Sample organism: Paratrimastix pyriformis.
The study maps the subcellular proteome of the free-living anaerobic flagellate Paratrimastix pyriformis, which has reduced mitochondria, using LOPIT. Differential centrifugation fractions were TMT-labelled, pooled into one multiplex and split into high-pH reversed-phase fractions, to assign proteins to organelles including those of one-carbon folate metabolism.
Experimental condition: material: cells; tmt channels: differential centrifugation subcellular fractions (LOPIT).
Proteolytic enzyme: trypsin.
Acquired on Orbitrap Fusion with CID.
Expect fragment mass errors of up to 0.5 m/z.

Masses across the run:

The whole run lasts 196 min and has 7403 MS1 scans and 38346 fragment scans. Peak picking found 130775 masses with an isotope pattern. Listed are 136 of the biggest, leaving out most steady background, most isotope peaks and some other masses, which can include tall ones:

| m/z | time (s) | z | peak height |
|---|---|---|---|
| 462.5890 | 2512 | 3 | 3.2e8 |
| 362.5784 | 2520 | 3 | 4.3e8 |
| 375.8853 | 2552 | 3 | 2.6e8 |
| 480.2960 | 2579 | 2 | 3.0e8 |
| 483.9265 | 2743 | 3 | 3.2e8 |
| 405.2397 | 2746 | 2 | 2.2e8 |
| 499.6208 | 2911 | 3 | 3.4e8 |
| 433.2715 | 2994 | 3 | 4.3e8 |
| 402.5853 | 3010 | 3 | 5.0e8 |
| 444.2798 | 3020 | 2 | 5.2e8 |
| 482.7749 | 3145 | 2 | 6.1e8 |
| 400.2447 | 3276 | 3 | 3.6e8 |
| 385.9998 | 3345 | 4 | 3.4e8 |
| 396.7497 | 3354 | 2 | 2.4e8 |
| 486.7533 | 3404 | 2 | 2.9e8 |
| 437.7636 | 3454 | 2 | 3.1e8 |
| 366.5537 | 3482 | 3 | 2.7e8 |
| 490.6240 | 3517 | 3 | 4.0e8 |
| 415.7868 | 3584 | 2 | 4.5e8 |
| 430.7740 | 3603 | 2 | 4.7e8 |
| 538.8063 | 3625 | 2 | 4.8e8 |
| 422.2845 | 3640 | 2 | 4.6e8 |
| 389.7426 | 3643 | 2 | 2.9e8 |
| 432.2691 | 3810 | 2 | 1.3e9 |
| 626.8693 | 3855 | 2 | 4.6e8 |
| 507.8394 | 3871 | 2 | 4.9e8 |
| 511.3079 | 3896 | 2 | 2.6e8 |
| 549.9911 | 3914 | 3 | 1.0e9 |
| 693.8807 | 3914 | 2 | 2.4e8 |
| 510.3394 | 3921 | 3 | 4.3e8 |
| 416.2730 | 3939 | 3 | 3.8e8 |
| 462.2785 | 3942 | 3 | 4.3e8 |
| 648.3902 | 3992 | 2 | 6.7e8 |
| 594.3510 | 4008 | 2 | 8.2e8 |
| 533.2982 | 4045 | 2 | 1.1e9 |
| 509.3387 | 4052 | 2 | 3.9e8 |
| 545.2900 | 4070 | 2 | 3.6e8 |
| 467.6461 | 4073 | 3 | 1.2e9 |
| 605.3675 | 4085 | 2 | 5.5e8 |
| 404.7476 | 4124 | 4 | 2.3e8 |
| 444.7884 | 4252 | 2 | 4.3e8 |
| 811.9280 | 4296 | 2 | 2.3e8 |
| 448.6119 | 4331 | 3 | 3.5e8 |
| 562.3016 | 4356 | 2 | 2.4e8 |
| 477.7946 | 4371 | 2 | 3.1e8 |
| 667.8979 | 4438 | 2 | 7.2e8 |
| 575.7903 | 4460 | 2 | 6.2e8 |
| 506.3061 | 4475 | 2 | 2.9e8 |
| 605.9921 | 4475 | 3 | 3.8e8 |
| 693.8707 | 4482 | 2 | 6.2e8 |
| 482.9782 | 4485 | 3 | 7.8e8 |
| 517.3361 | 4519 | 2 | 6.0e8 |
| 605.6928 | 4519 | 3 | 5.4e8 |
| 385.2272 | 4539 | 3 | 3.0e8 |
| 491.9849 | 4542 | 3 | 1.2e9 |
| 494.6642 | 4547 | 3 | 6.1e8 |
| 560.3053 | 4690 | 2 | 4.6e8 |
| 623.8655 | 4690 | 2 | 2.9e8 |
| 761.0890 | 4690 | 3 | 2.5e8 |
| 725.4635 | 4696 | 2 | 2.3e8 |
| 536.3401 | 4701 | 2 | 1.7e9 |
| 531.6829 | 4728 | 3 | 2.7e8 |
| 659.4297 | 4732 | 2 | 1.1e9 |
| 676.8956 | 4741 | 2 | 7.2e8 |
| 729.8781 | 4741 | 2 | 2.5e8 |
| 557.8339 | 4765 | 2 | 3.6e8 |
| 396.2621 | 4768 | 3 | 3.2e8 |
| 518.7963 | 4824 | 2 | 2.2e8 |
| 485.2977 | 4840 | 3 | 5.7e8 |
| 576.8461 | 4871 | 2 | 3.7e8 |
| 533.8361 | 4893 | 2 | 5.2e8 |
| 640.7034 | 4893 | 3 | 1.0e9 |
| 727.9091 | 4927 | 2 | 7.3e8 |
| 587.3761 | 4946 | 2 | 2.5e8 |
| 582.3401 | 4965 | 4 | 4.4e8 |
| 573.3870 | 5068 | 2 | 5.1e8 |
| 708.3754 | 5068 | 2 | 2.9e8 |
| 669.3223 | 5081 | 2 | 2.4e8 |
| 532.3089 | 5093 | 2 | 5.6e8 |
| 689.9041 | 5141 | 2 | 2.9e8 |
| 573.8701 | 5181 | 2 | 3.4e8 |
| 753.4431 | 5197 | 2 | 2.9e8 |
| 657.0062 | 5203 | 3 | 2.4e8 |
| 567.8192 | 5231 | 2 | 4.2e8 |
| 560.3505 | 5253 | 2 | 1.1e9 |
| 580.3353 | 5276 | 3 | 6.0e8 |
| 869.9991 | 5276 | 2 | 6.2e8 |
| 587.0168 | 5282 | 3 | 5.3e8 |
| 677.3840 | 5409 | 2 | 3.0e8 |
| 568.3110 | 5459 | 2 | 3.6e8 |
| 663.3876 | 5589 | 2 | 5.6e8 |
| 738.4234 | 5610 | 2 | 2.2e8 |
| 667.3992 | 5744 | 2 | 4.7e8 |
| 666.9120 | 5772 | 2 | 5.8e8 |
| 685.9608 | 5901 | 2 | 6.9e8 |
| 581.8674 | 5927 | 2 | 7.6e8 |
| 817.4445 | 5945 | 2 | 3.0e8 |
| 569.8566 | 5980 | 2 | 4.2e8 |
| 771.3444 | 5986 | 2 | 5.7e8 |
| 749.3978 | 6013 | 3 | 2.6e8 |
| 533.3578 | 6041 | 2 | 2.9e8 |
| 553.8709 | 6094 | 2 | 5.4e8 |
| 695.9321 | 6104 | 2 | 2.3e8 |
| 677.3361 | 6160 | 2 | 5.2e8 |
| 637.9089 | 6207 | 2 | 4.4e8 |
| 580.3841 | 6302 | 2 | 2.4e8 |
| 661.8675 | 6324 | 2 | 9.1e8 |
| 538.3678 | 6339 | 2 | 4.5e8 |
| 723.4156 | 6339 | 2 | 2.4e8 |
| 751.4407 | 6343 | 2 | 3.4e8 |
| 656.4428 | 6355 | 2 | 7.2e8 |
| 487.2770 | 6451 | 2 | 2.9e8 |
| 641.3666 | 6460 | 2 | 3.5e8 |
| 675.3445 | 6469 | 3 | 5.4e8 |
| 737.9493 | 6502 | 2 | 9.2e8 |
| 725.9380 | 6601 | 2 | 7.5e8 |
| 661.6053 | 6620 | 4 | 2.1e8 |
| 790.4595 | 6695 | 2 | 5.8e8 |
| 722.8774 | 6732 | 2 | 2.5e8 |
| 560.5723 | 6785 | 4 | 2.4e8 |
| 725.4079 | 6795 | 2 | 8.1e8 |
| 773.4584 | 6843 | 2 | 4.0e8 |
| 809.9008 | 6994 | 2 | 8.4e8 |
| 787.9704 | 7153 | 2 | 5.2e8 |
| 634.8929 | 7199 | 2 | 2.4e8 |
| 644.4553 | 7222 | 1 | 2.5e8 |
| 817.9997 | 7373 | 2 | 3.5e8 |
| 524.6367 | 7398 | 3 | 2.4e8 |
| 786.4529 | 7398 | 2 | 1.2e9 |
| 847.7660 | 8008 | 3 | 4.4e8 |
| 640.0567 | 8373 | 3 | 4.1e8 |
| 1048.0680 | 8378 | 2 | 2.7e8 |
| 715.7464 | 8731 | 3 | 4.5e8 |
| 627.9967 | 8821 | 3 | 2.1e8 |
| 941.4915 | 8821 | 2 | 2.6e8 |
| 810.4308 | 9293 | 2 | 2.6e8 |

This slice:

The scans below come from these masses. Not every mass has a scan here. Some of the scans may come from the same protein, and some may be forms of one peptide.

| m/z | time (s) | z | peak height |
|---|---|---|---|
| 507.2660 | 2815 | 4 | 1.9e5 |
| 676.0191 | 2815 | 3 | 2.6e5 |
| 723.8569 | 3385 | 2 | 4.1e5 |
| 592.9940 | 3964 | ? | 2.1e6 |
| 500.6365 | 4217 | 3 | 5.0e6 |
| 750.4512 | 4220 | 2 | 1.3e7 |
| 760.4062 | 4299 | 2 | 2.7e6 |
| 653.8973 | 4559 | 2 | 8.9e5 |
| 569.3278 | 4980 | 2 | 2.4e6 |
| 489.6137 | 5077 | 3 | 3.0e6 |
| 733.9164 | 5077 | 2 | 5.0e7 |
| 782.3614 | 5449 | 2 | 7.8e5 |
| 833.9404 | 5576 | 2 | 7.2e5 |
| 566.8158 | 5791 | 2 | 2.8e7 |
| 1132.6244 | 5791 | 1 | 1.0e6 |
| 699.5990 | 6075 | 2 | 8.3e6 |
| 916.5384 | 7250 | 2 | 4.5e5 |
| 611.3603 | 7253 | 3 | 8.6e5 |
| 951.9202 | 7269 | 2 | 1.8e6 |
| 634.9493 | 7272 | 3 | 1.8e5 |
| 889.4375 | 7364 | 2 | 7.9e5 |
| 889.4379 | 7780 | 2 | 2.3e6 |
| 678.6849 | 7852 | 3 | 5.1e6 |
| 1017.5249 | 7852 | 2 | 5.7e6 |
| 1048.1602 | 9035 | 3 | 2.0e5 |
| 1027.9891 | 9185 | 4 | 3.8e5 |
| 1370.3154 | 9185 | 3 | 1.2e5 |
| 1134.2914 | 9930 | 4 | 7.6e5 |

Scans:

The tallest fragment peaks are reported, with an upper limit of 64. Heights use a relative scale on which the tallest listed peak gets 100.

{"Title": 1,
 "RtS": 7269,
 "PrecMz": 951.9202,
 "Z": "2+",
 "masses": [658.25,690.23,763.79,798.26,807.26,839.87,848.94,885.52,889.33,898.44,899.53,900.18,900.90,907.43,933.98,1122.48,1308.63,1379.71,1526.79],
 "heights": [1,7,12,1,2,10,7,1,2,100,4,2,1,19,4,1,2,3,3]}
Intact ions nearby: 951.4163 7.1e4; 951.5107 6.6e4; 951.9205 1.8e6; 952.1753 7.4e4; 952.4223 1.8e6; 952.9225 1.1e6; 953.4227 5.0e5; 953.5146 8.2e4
Suggested sequence: [+229.1629]-DQGQC[+57.0215]GSC[+57.0215]WAFSTVA
Probability correct: 0.90
Peak identities: 1122.48 [b8], 1308.63 [b9], 1379.71 [b10], 1526.79 [b11]

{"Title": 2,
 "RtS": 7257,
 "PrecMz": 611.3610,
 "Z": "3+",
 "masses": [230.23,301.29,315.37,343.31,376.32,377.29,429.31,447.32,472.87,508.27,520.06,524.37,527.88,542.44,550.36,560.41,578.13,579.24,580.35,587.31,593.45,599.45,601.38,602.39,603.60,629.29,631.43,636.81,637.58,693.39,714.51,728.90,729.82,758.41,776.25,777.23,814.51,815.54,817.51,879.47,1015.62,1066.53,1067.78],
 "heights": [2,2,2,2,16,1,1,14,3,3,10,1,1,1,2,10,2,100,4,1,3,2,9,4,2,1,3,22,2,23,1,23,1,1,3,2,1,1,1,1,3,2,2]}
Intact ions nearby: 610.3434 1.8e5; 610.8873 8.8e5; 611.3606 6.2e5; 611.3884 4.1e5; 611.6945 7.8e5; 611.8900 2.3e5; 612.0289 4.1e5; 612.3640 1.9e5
Suggested sequence: [+229.1629]-STVAGIEGAWAIAK[+229.1629]
Probability correct: 0.90
Peak identities: 376.32 [y1], 377.29 [y1 M+1], 447.32 [y2], 472.87 [b8²⁺], 508.27 [b9²⁺], 560.41 [y3], 601.38 [b10²⁺], 631.43 [y4], 636.81 [b11²⁺], 693.39 [b12²⁺], 728.90 [b13²⁺], 1015.62 [b9]

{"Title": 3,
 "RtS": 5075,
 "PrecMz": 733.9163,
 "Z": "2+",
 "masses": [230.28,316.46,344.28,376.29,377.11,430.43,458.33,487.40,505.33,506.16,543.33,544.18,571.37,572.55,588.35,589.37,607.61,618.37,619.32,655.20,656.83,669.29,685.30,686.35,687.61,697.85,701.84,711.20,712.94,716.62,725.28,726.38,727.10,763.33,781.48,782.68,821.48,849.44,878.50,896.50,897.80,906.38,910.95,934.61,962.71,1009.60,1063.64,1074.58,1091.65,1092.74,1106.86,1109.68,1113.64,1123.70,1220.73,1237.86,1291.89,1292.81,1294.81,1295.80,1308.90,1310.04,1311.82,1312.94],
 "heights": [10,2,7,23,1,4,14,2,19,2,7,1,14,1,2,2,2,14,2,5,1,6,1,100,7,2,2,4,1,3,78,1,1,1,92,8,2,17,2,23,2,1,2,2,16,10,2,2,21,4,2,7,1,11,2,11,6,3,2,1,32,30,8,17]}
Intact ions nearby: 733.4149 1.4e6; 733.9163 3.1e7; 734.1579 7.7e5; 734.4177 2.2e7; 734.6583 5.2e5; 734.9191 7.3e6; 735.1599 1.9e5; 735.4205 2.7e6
Suggested sequence: [+229.1629]-NNLDYIEK[+229.1629]
Probability correct: 0.99
Peak identities: 344.28 [b1], 376.29 [y1], 377.11 [y1 M+1], 430.43 [a2], 458.33 [b2], 505.33 [y2], 506.16 [y2 M+1], 543.33 [a3], 571.37 [b3], 572.55 [b3 M+1], 618.37 [y3], 619.32 [y3 M+1], 669.29 [b4-NH3], 686.35 [b4], 725.28 [p-H2O²⁺], 781.48 [y4], 849.44 [b5], 896.50 [y5], 934.61 [a6], 962.71 [b6], 1009.60 [y6], 1091.65 [b7], 1092.74 [b7 M+1], 1123.70 [y7]

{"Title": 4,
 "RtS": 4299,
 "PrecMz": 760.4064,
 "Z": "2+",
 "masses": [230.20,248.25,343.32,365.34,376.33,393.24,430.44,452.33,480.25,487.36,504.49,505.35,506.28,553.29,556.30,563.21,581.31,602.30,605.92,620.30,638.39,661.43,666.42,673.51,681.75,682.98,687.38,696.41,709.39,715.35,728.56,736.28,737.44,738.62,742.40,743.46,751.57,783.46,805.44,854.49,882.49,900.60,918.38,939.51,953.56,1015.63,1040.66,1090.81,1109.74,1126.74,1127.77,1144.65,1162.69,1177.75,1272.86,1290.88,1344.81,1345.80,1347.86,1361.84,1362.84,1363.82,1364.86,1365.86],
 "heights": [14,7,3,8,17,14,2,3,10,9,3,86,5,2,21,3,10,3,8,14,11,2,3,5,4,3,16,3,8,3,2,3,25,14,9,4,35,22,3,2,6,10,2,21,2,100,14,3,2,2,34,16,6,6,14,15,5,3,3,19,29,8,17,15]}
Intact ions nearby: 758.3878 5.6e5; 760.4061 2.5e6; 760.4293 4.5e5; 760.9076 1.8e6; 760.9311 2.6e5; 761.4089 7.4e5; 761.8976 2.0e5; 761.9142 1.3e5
Suggested sequence: [+229.1629]-YSTGVYDEK[+229.1629]
Probability correct: 0.99
Peak identities: 365.34 [a1], 376.33 [y1], 393.24 [b1], 452.33 [a2], 480.25 [b2], 487.36 [y2-H2O], 505.35 [y2], 506.28 [y2 M+1], 553.29 [a3], 563.21 [b3-H2O], 581.31 [b3], 602.30 [y3-H2O], 620.30 [y3], 638.39 [b4], 709.39 [a5], 737.44 [b5], 738.62 [b5 M+1], 751.57 [p-H2O²⁺], 783.46 [y4], 900.60 [b6], 939.51 [y6], 1015.63 [b7], 1040.66 [y7], 1109.74 [y8-H2O], 1127.77 [y8], 1144.65 [b8]

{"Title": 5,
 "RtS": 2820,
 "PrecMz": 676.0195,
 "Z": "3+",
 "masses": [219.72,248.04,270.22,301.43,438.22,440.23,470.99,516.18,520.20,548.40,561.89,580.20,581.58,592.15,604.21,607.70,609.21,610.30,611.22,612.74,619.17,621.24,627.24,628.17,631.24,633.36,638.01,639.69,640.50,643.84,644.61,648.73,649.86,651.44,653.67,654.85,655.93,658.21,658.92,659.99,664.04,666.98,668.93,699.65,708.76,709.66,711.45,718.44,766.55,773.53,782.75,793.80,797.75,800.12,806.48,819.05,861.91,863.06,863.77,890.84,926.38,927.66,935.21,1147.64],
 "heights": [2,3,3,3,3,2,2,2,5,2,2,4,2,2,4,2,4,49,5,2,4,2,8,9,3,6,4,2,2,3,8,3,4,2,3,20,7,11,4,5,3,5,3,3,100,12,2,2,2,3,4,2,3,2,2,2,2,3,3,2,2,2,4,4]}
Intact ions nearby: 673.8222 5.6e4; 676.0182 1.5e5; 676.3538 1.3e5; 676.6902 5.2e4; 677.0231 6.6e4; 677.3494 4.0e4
Suggested sequence: [+229.1629]-AHGDLRPANATFNQER
Probability correct: 0.85
Peak identities: 438.22 [b2], 610.30 [b4], 611.22 [b4 M+1], 658.21 [b11-H2O²⁺], 708.76 [y12²⁺], 861.91 [b14²⁺], 1147.64 [y10]

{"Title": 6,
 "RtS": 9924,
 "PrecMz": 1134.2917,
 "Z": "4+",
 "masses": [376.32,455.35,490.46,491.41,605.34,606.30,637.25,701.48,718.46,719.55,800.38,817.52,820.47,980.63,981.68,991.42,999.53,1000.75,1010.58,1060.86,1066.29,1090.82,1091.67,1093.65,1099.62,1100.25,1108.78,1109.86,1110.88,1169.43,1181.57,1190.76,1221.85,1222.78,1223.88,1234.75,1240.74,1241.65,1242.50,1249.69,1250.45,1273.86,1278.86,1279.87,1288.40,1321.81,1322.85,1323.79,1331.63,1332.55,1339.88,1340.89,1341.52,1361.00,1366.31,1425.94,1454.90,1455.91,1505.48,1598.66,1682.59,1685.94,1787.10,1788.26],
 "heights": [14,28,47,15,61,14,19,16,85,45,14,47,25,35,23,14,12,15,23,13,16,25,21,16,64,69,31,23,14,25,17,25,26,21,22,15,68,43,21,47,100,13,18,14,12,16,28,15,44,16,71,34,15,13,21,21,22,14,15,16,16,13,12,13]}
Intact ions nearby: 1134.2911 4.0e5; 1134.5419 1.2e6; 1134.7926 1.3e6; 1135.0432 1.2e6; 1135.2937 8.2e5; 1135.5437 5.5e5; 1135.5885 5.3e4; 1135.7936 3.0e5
Suggested sequence: NQLVSLSEQQLVDC[+57.0215]ATSYGNEGC[+57.0215]NGGLMTEGIQYVIDNK[+229.1629]
Probability correct: 0.99
Peak identities: 376.32 [y1], 455.35 [b4], 490.46 [y2], 491.41 [y2 M+1], 605.34 [y3], 606.30 [y3 M+1], 701.48 [y4-NH3], 718.46 [y4], 719.55 [y4 M+1], 817.52 [y5], 820.47 [y12²⁺], 980.63 [y6], 981.68 [y6 M+1], 991.42 [y16²⁺], 999.53 [b9], 1099.62 [y18²⁺ or a10], 1108.78 [y7], 1109.86 [y7 M+1], 1169.43 [b21²⁺], 1221.85 [y8], 1222.78 [y8 M+1], 1240.74 [b11], 1241.65 [b11 M+1], 1249.69 [y21²⁺], 1278.86 [y9], 1279.87 [y9 M+1], 1321.81 [b12-H2O], 1339.88 [b12], 1340.89 [b12 M+1], 1454.90 [b13], 1455.91 [b13 M+1], 1598.66 [y27²⁺], 1685.94 [b15], 1787.10 [b16], 1788.26 [b16 M+1]

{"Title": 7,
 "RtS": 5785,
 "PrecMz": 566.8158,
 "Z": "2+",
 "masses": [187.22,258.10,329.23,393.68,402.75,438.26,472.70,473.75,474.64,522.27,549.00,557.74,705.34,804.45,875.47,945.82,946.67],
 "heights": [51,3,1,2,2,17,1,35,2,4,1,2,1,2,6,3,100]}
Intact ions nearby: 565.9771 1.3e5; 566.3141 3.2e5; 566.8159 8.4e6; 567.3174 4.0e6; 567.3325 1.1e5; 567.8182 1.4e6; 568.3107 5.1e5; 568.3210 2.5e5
Suggested sequence: [+229.1629]-MASVSVAAPA
Probability correct: 0.90
Peak identities: 187.22 [y2], 258.10 [y3], 329.23 [y4], 438.26 [b7²⁺], 705.34 [b5], 804.45 [b6], 875.47 [b7], 946.67 [b8]

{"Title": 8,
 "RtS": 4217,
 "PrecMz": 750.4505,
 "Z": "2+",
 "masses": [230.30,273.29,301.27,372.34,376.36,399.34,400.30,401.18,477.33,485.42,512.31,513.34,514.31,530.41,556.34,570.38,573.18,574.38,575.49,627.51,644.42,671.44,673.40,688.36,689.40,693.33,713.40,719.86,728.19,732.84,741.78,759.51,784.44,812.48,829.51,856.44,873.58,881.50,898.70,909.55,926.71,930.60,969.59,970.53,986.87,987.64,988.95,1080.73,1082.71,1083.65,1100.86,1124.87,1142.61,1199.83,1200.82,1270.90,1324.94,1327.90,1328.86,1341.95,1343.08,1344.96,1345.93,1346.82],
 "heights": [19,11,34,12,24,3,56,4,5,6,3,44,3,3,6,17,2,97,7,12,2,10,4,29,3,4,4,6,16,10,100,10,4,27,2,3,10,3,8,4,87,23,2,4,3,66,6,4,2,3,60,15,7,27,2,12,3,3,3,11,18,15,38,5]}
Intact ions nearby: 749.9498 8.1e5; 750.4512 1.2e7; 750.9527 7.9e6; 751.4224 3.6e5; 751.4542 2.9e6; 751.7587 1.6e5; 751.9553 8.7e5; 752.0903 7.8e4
Suggested sequence: [+229.1629]-AVLGGNANPTK[+229.1629]
Probability correct: 0.99
Peak identities: 273.29 [a1], 301.27 [b1], 372.34 [a2], 376.36 [y1], 400.30 [b2], 401.18 [b2 M+1], 477.33 [y2], 485.42 [a3], 513.34 [b3], 514.31 [b3 M+1], 556.34 [y3-H2O], 570.38 [b4], 574.38 [y3], 575.49 [y3 M+1], 627.51 [b5], 671.44 [y4-NH3], 688.36 [y4], 689.40 [y4 M+1], 741.78 [p-H2O²⁺], 759.51 [y5], 812.48 [b7], 856.44 [y6-NH3], 873.58 [y6], 898.70 [a8], 909.55 [b8-NH3], 926.71 [b8], 930.60 [y7], 969.59 [y8-H2O], 970.53 [y8-NH3], 987.64 [y8], 1082.71 [y9-H2O], 1083.65 [y9-NH3], 1100.86 [y9], 1124.87 [b10], 1199.83 [y10], 1200.82 [y10 M+1]

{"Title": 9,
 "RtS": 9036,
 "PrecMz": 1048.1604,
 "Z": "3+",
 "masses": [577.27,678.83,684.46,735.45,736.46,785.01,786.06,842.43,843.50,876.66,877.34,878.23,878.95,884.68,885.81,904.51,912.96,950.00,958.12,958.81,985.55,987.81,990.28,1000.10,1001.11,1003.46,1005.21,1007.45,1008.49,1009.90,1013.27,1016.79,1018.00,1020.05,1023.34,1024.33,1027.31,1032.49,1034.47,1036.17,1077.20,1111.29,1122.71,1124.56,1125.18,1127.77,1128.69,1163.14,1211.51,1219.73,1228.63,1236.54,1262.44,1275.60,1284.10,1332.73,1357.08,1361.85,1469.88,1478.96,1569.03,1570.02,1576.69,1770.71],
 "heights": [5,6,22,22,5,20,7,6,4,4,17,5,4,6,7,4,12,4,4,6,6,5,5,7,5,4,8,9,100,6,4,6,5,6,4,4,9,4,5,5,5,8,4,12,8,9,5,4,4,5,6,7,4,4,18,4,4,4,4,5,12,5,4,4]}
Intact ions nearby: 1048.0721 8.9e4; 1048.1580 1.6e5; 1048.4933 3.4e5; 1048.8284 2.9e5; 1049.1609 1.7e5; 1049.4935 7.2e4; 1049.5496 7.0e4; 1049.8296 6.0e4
Suggested sequence: [+229.1629]-NQLVSLSEQQLVDC[+57.0215]ATSYGNEGC[+57.0215]NGGL
Probability correct: 0.90
Peak identities: 577.27 [y6], 684.46 [b4], 735.45 [b11²⁺], 785.01 [b12²⁺], 877.34 [y9], 878.23 [y9 M+1], 884.68 [b6], 1008.49 [b16²⁺], 1124.56 [b18-H2O²⁺], 1127.77 [y11], 1128.69 [y11 M+1], 1228.63 [y12], 1284.10 [b21²⁺], 1469.88 [b11], 1569.03 [b12], 1570.02 [b12 M+1]

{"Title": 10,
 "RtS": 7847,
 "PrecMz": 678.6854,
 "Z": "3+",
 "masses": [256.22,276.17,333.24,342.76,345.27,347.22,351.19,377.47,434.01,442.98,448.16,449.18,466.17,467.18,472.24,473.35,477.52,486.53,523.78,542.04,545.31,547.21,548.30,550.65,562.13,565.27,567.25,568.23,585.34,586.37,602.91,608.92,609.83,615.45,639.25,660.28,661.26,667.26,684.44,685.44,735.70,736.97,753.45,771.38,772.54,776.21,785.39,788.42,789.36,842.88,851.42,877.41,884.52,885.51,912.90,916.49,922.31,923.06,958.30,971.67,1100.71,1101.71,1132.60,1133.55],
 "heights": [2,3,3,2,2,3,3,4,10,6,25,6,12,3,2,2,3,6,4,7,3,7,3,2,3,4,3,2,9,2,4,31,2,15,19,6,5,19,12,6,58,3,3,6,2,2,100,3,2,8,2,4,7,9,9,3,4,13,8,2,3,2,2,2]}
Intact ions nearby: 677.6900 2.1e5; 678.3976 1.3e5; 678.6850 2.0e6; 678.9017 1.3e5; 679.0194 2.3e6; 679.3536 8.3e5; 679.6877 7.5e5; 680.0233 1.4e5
Against scan 9, this peptide measures about 1108.42 Da lighter. The peaks in common include that scan's b4, b6, b11²⁺ and b12²⁺.
Suggested sequence: [+229.1629]-NQLVSLSEQQLVDC[+57.0215]AT
Probability correct: 0.99
Peak identities: 351.19 [y3], 448.16 [y4-H2O], 449.18 [y4-H2O M+1], 466.17 [y4], 467.18 [y4 M+1], 472.24 [b2], 547.21 [y5-H2O], 548.30 [y5-H2O M+1], 565.27 [y5], 585.34 [b3], 586.37 [b3 M+1], 660.28 [y6-H2O], 684.44 [b4], 685.44 [b4 M+1], 735.70 [b11²⁺], 753.45 [b5-H2O], 771.38 [b5], 772.54 [b5 M+1], 785.39 [b12²⁺], 788.42 [y7-H2O], 842.88 [b13²⁺], 884.52 [b6], 1100.71 [b8], 1101.71 [b8 M+1]

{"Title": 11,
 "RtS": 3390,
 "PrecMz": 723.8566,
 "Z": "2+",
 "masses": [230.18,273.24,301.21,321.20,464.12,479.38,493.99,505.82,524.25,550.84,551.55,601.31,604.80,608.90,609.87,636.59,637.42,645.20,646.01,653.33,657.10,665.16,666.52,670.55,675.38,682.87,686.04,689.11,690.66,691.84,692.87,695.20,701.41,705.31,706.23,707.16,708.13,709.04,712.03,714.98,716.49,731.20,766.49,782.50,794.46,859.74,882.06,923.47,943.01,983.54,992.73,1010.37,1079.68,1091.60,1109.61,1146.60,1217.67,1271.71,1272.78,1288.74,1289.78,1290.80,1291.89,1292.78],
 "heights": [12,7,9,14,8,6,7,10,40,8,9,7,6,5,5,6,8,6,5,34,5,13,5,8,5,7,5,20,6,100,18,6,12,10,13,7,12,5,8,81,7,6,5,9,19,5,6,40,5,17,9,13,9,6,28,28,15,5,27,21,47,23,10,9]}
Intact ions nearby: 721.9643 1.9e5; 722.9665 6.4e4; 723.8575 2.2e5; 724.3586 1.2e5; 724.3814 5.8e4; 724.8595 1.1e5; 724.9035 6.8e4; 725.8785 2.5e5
Suggested sequence: [+229.1629]-AYSNEESVYR
Probability correct: 0.99
Peak identities: 273.24 [a1], 301.21 [b1], 321.20 [y2-NH3], 524.25 [y4], 551.55 [b3], 637.42 [a4], 653.33 [y5], 714.98 [p-H2O²⁺], 766.49 [a5], 782.50 [y6], 794.46 [b5], 923.47 [b6], 983.54 [y8], 1010.37 [b7], 1091.60 [b8-H2O], 1109.61 [b8], 1146.60 [y9], 1272.78 [b9]

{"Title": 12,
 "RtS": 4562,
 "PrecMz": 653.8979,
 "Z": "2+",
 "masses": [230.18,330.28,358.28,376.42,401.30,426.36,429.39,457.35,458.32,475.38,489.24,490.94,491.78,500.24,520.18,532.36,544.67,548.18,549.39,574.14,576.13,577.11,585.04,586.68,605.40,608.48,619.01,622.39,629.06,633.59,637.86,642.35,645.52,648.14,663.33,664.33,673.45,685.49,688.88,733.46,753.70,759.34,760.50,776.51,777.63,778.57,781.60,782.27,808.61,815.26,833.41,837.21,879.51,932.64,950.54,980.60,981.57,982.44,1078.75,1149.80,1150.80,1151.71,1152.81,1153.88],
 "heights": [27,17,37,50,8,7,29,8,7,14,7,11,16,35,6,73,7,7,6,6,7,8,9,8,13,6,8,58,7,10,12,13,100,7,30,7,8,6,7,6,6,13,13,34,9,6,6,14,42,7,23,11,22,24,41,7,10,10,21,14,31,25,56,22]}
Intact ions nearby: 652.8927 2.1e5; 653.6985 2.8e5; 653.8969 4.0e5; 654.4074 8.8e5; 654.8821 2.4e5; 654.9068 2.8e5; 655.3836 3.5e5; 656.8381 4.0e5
Suggested sequence: [+229.1629]-GNFGQVVK[+229.1629]
Probability correct: 0.99
Peak identities: 358.28 [y1-H2O], 376.42 [y1], 401.30 [b2], 457.35 [y2-H2O], 475.38 [y2], 520.18 [a3], 548.18 [b3], 605.40 [b4], 685.49 [y4-NH3], 733.46 [b5], 759.34 [y5]

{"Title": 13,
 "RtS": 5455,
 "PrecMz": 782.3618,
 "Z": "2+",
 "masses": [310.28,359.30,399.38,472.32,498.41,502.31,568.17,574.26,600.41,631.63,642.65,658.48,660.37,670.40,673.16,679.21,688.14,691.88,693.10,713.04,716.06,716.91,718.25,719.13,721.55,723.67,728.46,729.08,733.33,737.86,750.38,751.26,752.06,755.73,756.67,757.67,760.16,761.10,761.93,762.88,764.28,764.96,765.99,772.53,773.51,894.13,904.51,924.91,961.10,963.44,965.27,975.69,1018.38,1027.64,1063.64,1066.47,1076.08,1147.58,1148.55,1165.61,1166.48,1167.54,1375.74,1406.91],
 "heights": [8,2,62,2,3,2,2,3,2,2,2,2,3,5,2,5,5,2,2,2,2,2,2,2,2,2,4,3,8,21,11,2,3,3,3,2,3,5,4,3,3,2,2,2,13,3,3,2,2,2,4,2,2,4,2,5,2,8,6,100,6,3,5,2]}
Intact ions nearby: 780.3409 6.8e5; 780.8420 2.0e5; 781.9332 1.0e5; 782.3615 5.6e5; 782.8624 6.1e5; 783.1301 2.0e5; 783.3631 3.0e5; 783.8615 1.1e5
Suggested sequence: NQC[+57.0215]GEASM[+15.9949]ATVPIVA
Probability correct: 0.99
Peak identities: 399.38 [y4], 498.41 [y5], 660.37 [b6], 670.40 [y7], 773.51 [p-H2O²⁺], 904.51 [y9], 965.27 [b9], 1066.47 [b10], 1147.58 [b11-H2O], 1165.61 [b11], 1166.48 [b11 M+1], 1375.74 [b13]

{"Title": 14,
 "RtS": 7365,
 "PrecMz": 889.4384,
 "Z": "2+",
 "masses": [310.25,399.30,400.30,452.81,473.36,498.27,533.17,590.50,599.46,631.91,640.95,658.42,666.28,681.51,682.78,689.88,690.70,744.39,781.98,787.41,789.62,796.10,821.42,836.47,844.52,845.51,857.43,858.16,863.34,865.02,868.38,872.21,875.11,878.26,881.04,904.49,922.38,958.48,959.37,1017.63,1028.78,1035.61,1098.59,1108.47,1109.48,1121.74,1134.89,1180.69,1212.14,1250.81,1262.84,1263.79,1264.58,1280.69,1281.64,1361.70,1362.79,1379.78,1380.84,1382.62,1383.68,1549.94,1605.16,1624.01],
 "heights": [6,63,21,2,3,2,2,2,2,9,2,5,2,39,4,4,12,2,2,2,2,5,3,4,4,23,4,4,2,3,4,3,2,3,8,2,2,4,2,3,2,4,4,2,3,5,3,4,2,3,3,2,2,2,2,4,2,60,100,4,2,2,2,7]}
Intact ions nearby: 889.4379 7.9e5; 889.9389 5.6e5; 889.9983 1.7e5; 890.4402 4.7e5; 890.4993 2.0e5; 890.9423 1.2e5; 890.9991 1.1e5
Suggested sequence: [+229.1629]-N[+0.9840]QC[+57.0215]GEASMATVPIVA
Probability correct: 0.45
Alternatives: [+229.1629]-NQ[+0.9840]C[+57.0215]GEASMATVPIVA, probability 0.40
Localization is not certain.
Peak identities (top candidate): 399.30 [y4], 400.30 [y4 M+1], 473.36 [b2], 599.46 [y6], 690.70 [b4], 1108.47 [b8], 1280.69 [b10], 1361.70 [b11-H2O], 1379.78 [b11]

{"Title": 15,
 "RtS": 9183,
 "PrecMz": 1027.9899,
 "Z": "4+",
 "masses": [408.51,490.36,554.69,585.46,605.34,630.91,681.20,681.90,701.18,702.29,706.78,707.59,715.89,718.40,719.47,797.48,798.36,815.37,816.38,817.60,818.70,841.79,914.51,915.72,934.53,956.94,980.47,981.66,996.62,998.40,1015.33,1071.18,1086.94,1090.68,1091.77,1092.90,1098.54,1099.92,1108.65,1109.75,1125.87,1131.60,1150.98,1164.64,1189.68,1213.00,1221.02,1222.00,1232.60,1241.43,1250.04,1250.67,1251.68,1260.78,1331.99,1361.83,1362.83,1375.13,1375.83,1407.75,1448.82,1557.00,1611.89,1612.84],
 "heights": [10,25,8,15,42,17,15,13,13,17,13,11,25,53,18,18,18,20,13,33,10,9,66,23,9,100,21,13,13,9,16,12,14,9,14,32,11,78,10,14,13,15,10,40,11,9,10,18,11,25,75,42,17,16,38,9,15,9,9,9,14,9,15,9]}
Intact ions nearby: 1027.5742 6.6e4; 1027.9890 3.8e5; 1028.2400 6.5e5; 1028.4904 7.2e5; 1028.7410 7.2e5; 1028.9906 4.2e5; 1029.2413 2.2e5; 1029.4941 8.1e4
Relative to scan 6, the neutral mass is about 425.21 Da lighter. The peaks in common include scan 6's y2, y3, y4, y5, y6, y7 and y21²⁺. Shifted by that mass: scan 6's b11 to 815.37 (b5 here), b12 to 914.51 (b6 here), b16 to 1361.83 (b10 here).
Suggested sequence: [+229.1629]-SEQQLVDC[+57.0215]ATSYGNEGC[+57.0215]NGGLMTEGIQYVIDNK[+229.1629]
Probability correct: 0.99
Peak identities: 490.36 [y2], 605.34 [y3], 702.29 [b4], 718.40 [y4], 719.47 [y4 M+1], 797.48 [b5-H2O], 798.36 [b5-NH3], 815.37 [b5], 816.38 [b5 M+1], 817.60 [y5], 818.70 [y5 M+1], 914.51 [b6], 980.47 [y6], 981.66 [y6 M+1], 1071.18 [y17²⁺], 1090.68 [y7-H2O or y18-H2O²⁺], 1099.92 [y18²⁺], 1108.65 [y7], 1150.98 [b19²⁺], 1189.68 [b8], 1221.02 [y20²⁺], 1232.60 [a9], 1250.04 [y21²⁺], 1260.78 [b9 or y9-H2O], 1361.83 [b10], 1375.13 [y23²⁺], 1407.75 [y10], 1448.82 [b11], 1611.89 [b12], 1612.84 [b12 M+1]

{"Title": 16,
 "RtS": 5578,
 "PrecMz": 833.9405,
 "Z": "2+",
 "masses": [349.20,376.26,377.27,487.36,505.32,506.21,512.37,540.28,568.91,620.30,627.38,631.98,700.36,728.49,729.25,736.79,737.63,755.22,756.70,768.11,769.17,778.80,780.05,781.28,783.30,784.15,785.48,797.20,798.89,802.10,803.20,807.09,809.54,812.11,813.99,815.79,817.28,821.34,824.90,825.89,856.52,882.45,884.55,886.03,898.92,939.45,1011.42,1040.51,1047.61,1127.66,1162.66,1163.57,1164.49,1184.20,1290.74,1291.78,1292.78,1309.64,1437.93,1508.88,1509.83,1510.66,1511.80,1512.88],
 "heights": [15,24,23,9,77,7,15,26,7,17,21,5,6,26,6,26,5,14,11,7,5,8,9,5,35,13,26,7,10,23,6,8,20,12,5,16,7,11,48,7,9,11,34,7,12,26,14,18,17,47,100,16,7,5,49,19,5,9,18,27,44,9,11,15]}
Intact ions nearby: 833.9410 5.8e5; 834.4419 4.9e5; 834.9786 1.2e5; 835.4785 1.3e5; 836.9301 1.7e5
Against scan 4, this peptide measures about 147.07 Da heavier. The peaks in common include scan 4's y1, y2, y3, y4, y6, y7 and y8. Moved by the same mass: scan 4's b1 to 540.28 (b2 here), b2 to 627.38 (b3 here), b3 to 728.49 (b4 here), b4 to 785.48 (b5 here), b5 to 884.55 (b6 here).
Suggested sequence: [+229.1629]-FYSTGVYDEK[+229.1629]
Probability correct: 0.99
Peak identities: 349.20 [a1], 376.26 [y1], 487.36 [y2-H2O], 505.32 [y2], 506.21 [y2 M+1], 512.37 [a2], 540.28 [b2], 620.30 [y3], 627.38 [b3], 700.36 [a4], 728.49 [b4], 783.30 [y4], 784.15 [y4 M+1], 785.48 [b5], 824.90 [p-H2O²⁺], 856.52 [a6], 882.45 [y5], 884.55 [b6], 939.45 [y6], 1040.51 [y7], 1047.61 [b7], 1127.66 [y8], 1162.66 [b8], 1163.57 [b8 M+1], 1290.74 [y9]

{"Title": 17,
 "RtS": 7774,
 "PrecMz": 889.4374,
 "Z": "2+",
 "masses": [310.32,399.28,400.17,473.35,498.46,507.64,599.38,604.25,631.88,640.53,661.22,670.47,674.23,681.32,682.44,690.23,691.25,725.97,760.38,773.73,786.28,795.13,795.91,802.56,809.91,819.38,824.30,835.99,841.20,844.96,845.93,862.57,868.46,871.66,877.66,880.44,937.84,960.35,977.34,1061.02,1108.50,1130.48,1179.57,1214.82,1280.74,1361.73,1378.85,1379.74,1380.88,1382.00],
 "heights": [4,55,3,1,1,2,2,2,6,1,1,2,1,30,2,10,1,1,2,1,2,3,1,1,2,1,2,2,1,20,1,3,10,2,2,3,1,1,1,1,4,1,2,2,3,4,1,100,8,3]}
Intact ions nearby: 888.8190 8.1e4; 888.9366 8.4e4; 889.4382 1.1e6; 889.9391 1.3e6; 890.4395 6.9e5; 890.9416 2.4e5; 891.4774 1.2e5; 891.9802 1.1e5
Compared with scan 13, the neutral mass is about 214.15 Da heavier. Recurring here: that scan's y4. Moved by the same mass: scan 13's b9 to 1179.57, b10 to 1280.74, b11 to 1379.74.
Suggested sequence: [+229.1629]-N[+0.9840]QC[+57.0215]GEASMATVPIVA
Probability correct: 0.55
Alternatives: [+229.1629]-NQ[+0.9840]C[+57.0215]GEASMATVPIVA, probability 0.40
Localization is not certain.
Peak identities (top candidate): 399.28 [y4], 400.17 [y4 M+1], 599.38 [y6], 690.23 [b4], 691.25 [b4 M+1], 862.57 [a6], 880.44 [p-H2O²⁺], 1108.50 [b8], 1179.57 [b9], 1280.74 [b10], 1361.73 [b11-H2O], 1379.74 [b11], 1380.88 [b11 M+1]

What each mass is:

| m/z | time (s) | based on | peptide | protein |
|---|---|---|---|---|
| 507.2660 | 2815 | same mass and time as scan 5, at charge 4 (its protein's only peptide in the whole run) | [+229.1629]-AHGDLRPANATFNQER | Protein kinase domain-containing protein (A0ABQ8UKT2) (rests on one peptide) |
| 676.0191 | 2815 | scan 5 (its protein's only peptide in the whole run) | [+229.1629]-AHGDLRPANATFNQER | Protein kinase domain-containing protein (A0ABQ8UKT2) (rests on one peptide) |
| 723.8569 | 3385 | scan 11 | [+229.1629]-AYSNEESVYR | Cysteine proteinase 3 (A0ABQ8UKC4) |
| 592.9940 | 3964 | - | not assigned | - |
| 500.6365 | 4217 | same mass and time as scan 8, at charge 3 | [+229.1629]-AVLGGNANPTK[+229.1629] | Large subunit ribosomal protein LP2 (A0ABQ8UFR8) |
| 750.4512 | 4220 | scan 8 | [+229.1629]-AVLGGNANPTK[+229.1629] | Large subunit ribosomal protein LP2 (A0ABQ8UFR8) |
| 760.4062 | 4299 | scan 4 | [+229.1629]-YSTGVYDEK[+229.1629] | Cysteine proteinase 3 (A0ABQ8UKC4) |
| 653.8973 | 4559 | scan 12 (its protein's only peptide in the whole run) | [+229.1629]-GNFGQVVK[+229.1629] | Uncharacterized protein (A0ABQ8UPL6) (rests on one peptide) |
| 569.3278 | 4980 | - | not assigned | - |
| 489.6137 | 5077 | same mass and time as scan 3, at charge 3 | [+229.1629]-NNLDYIEK[+229.1629] | Cysteine proteinase 3 (A0ABQ8UKC4) |
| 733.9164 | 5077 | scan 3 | [+229.1629]-NNLDYIEK[+229.1629] | Cysteine proteinase 3 (A0ABQ8UKC4) |
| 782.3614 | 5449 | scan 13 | NQC[+57.0215]GEASM[+15.9949]ATVPIVA | Cysteine proteinase 3 (A0ABQ8UKC4) |
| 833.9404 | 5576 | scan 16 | [+229.1629]-FYSTGVYDEK[+229.1629] | Cysteine proteinase 3 (A0ABQ8UKC4) |
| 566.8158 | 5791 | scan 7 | [+229.1629]-MASVSVAAPA | Large subunit ribosomal protein LP2 (A0ABQ8UFR8) |
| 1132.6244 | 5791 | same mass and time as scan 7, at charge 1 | [+229.1629]-MASVSVAAPA | Large subunit ribosomal protein LP2 (A0ABQ8UFR8) |
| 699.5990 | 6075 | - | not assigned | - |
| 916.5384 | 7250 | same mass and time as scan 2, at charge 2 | [+229.1629]-STVAGIEGAWAIAK[+229.1629] | Cysteine proteinase 3 (A0ABQ8UKC4) |
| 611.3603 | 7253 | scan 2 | [+229.1629]-STVAGIEGAWAIAK[+229.1629] | Cysteine proteinase 3 (A0ABQ8UKC4) |
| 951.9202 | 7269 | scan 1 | [+229.1629]-DQGQC[+57.0215]GSC[+57.0215]WAFSTVA | Cysteine proteinase 3 (A0ABQ8UKC4) |
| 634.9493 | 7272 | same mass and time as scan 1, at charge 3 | [+229.1629]-DQGQC[+57.0215]GSC[+57.0215]WAFSTVA | Cysteine proteinase 3 (A0ABQ8UKC4) |
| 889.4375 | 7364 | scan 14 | [+229.1629]-N[+0.9840]QC[+57.0215]GEASMATVPIVA (site uncertain) | Cysteine proteinase 3 (A0ABQ8UKC4) |
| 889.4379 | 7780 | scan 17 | [+229.1629]-N[+0.9840]QC[+57.0215]GEASMATVPIVA (site uncertain) | Cysteine proteinase 3 (A0ABQ8UKC4) |
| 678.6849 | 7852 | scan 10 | [+229.1629]-NQLVSLSEQQLVDC[+57.0215]AT | Cysteine proteinase 3 (A0ABQ8UKC4) |
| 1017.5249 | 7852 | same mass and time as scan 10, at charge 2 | [+229.1629]-NQLVSLSEQQLVDC[+57.0215]AT | Cysteine proteinase 3 (A0ABQ8UKC4) |
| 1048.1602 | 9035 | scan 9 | [+229.1629]-NQLVSLSEQQLVDC[+57.0215]ATSYGNEGC[+57.0215]NGGL | Cysteine proteinase 3 (A0ABQ8UKC4) |
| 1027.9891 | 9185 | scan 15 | [+229.1629]-SEQQLVDC[+57.0215]ATSYGNEGC[+57.0215]NGGLMTEGIQYVIDNK[+229.1629] | Cysteine proteinase 3 (A0ABQ8UKC4) |
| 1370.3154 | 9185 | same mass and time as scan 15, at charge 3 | [+229.1629]-SEQQLVDC[+57.0215]ATSYGNEGC[+57.0215]NGGLMTEGIQYVIDNK[+229.1629] | Cysteine proteinase 3 (A0ABQ8UKC4) |
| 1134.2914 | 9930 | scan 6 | NQLVSLSEQQLVDC[+57.0215]ATSYGNEGC[+57.0215]NGGLMTEGIQYVIDNK[+229.1629] | Cysteine proteinase 3 (A0ABQ8UKC4) |

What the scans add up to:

- Scans 1, 2, 3, 4, 6, 9, 10, 11, 13, 14, 15, 16 and 17: 11 peptides of Cysteine proteinase 3 (PAPYR_4422, A0ABQ8UKC4). These scans cover residues 36-45, 51-58, 124-187, 252-261 and 312-326 of its 326 residues.
- Scans 7 and 8: 2 peptides of Large subunit ribosomal protein LP2 (PAPYR_6855, A0ABQ8UFR8). These scans cover residues 83-93 and 135-144 of its 185 residues.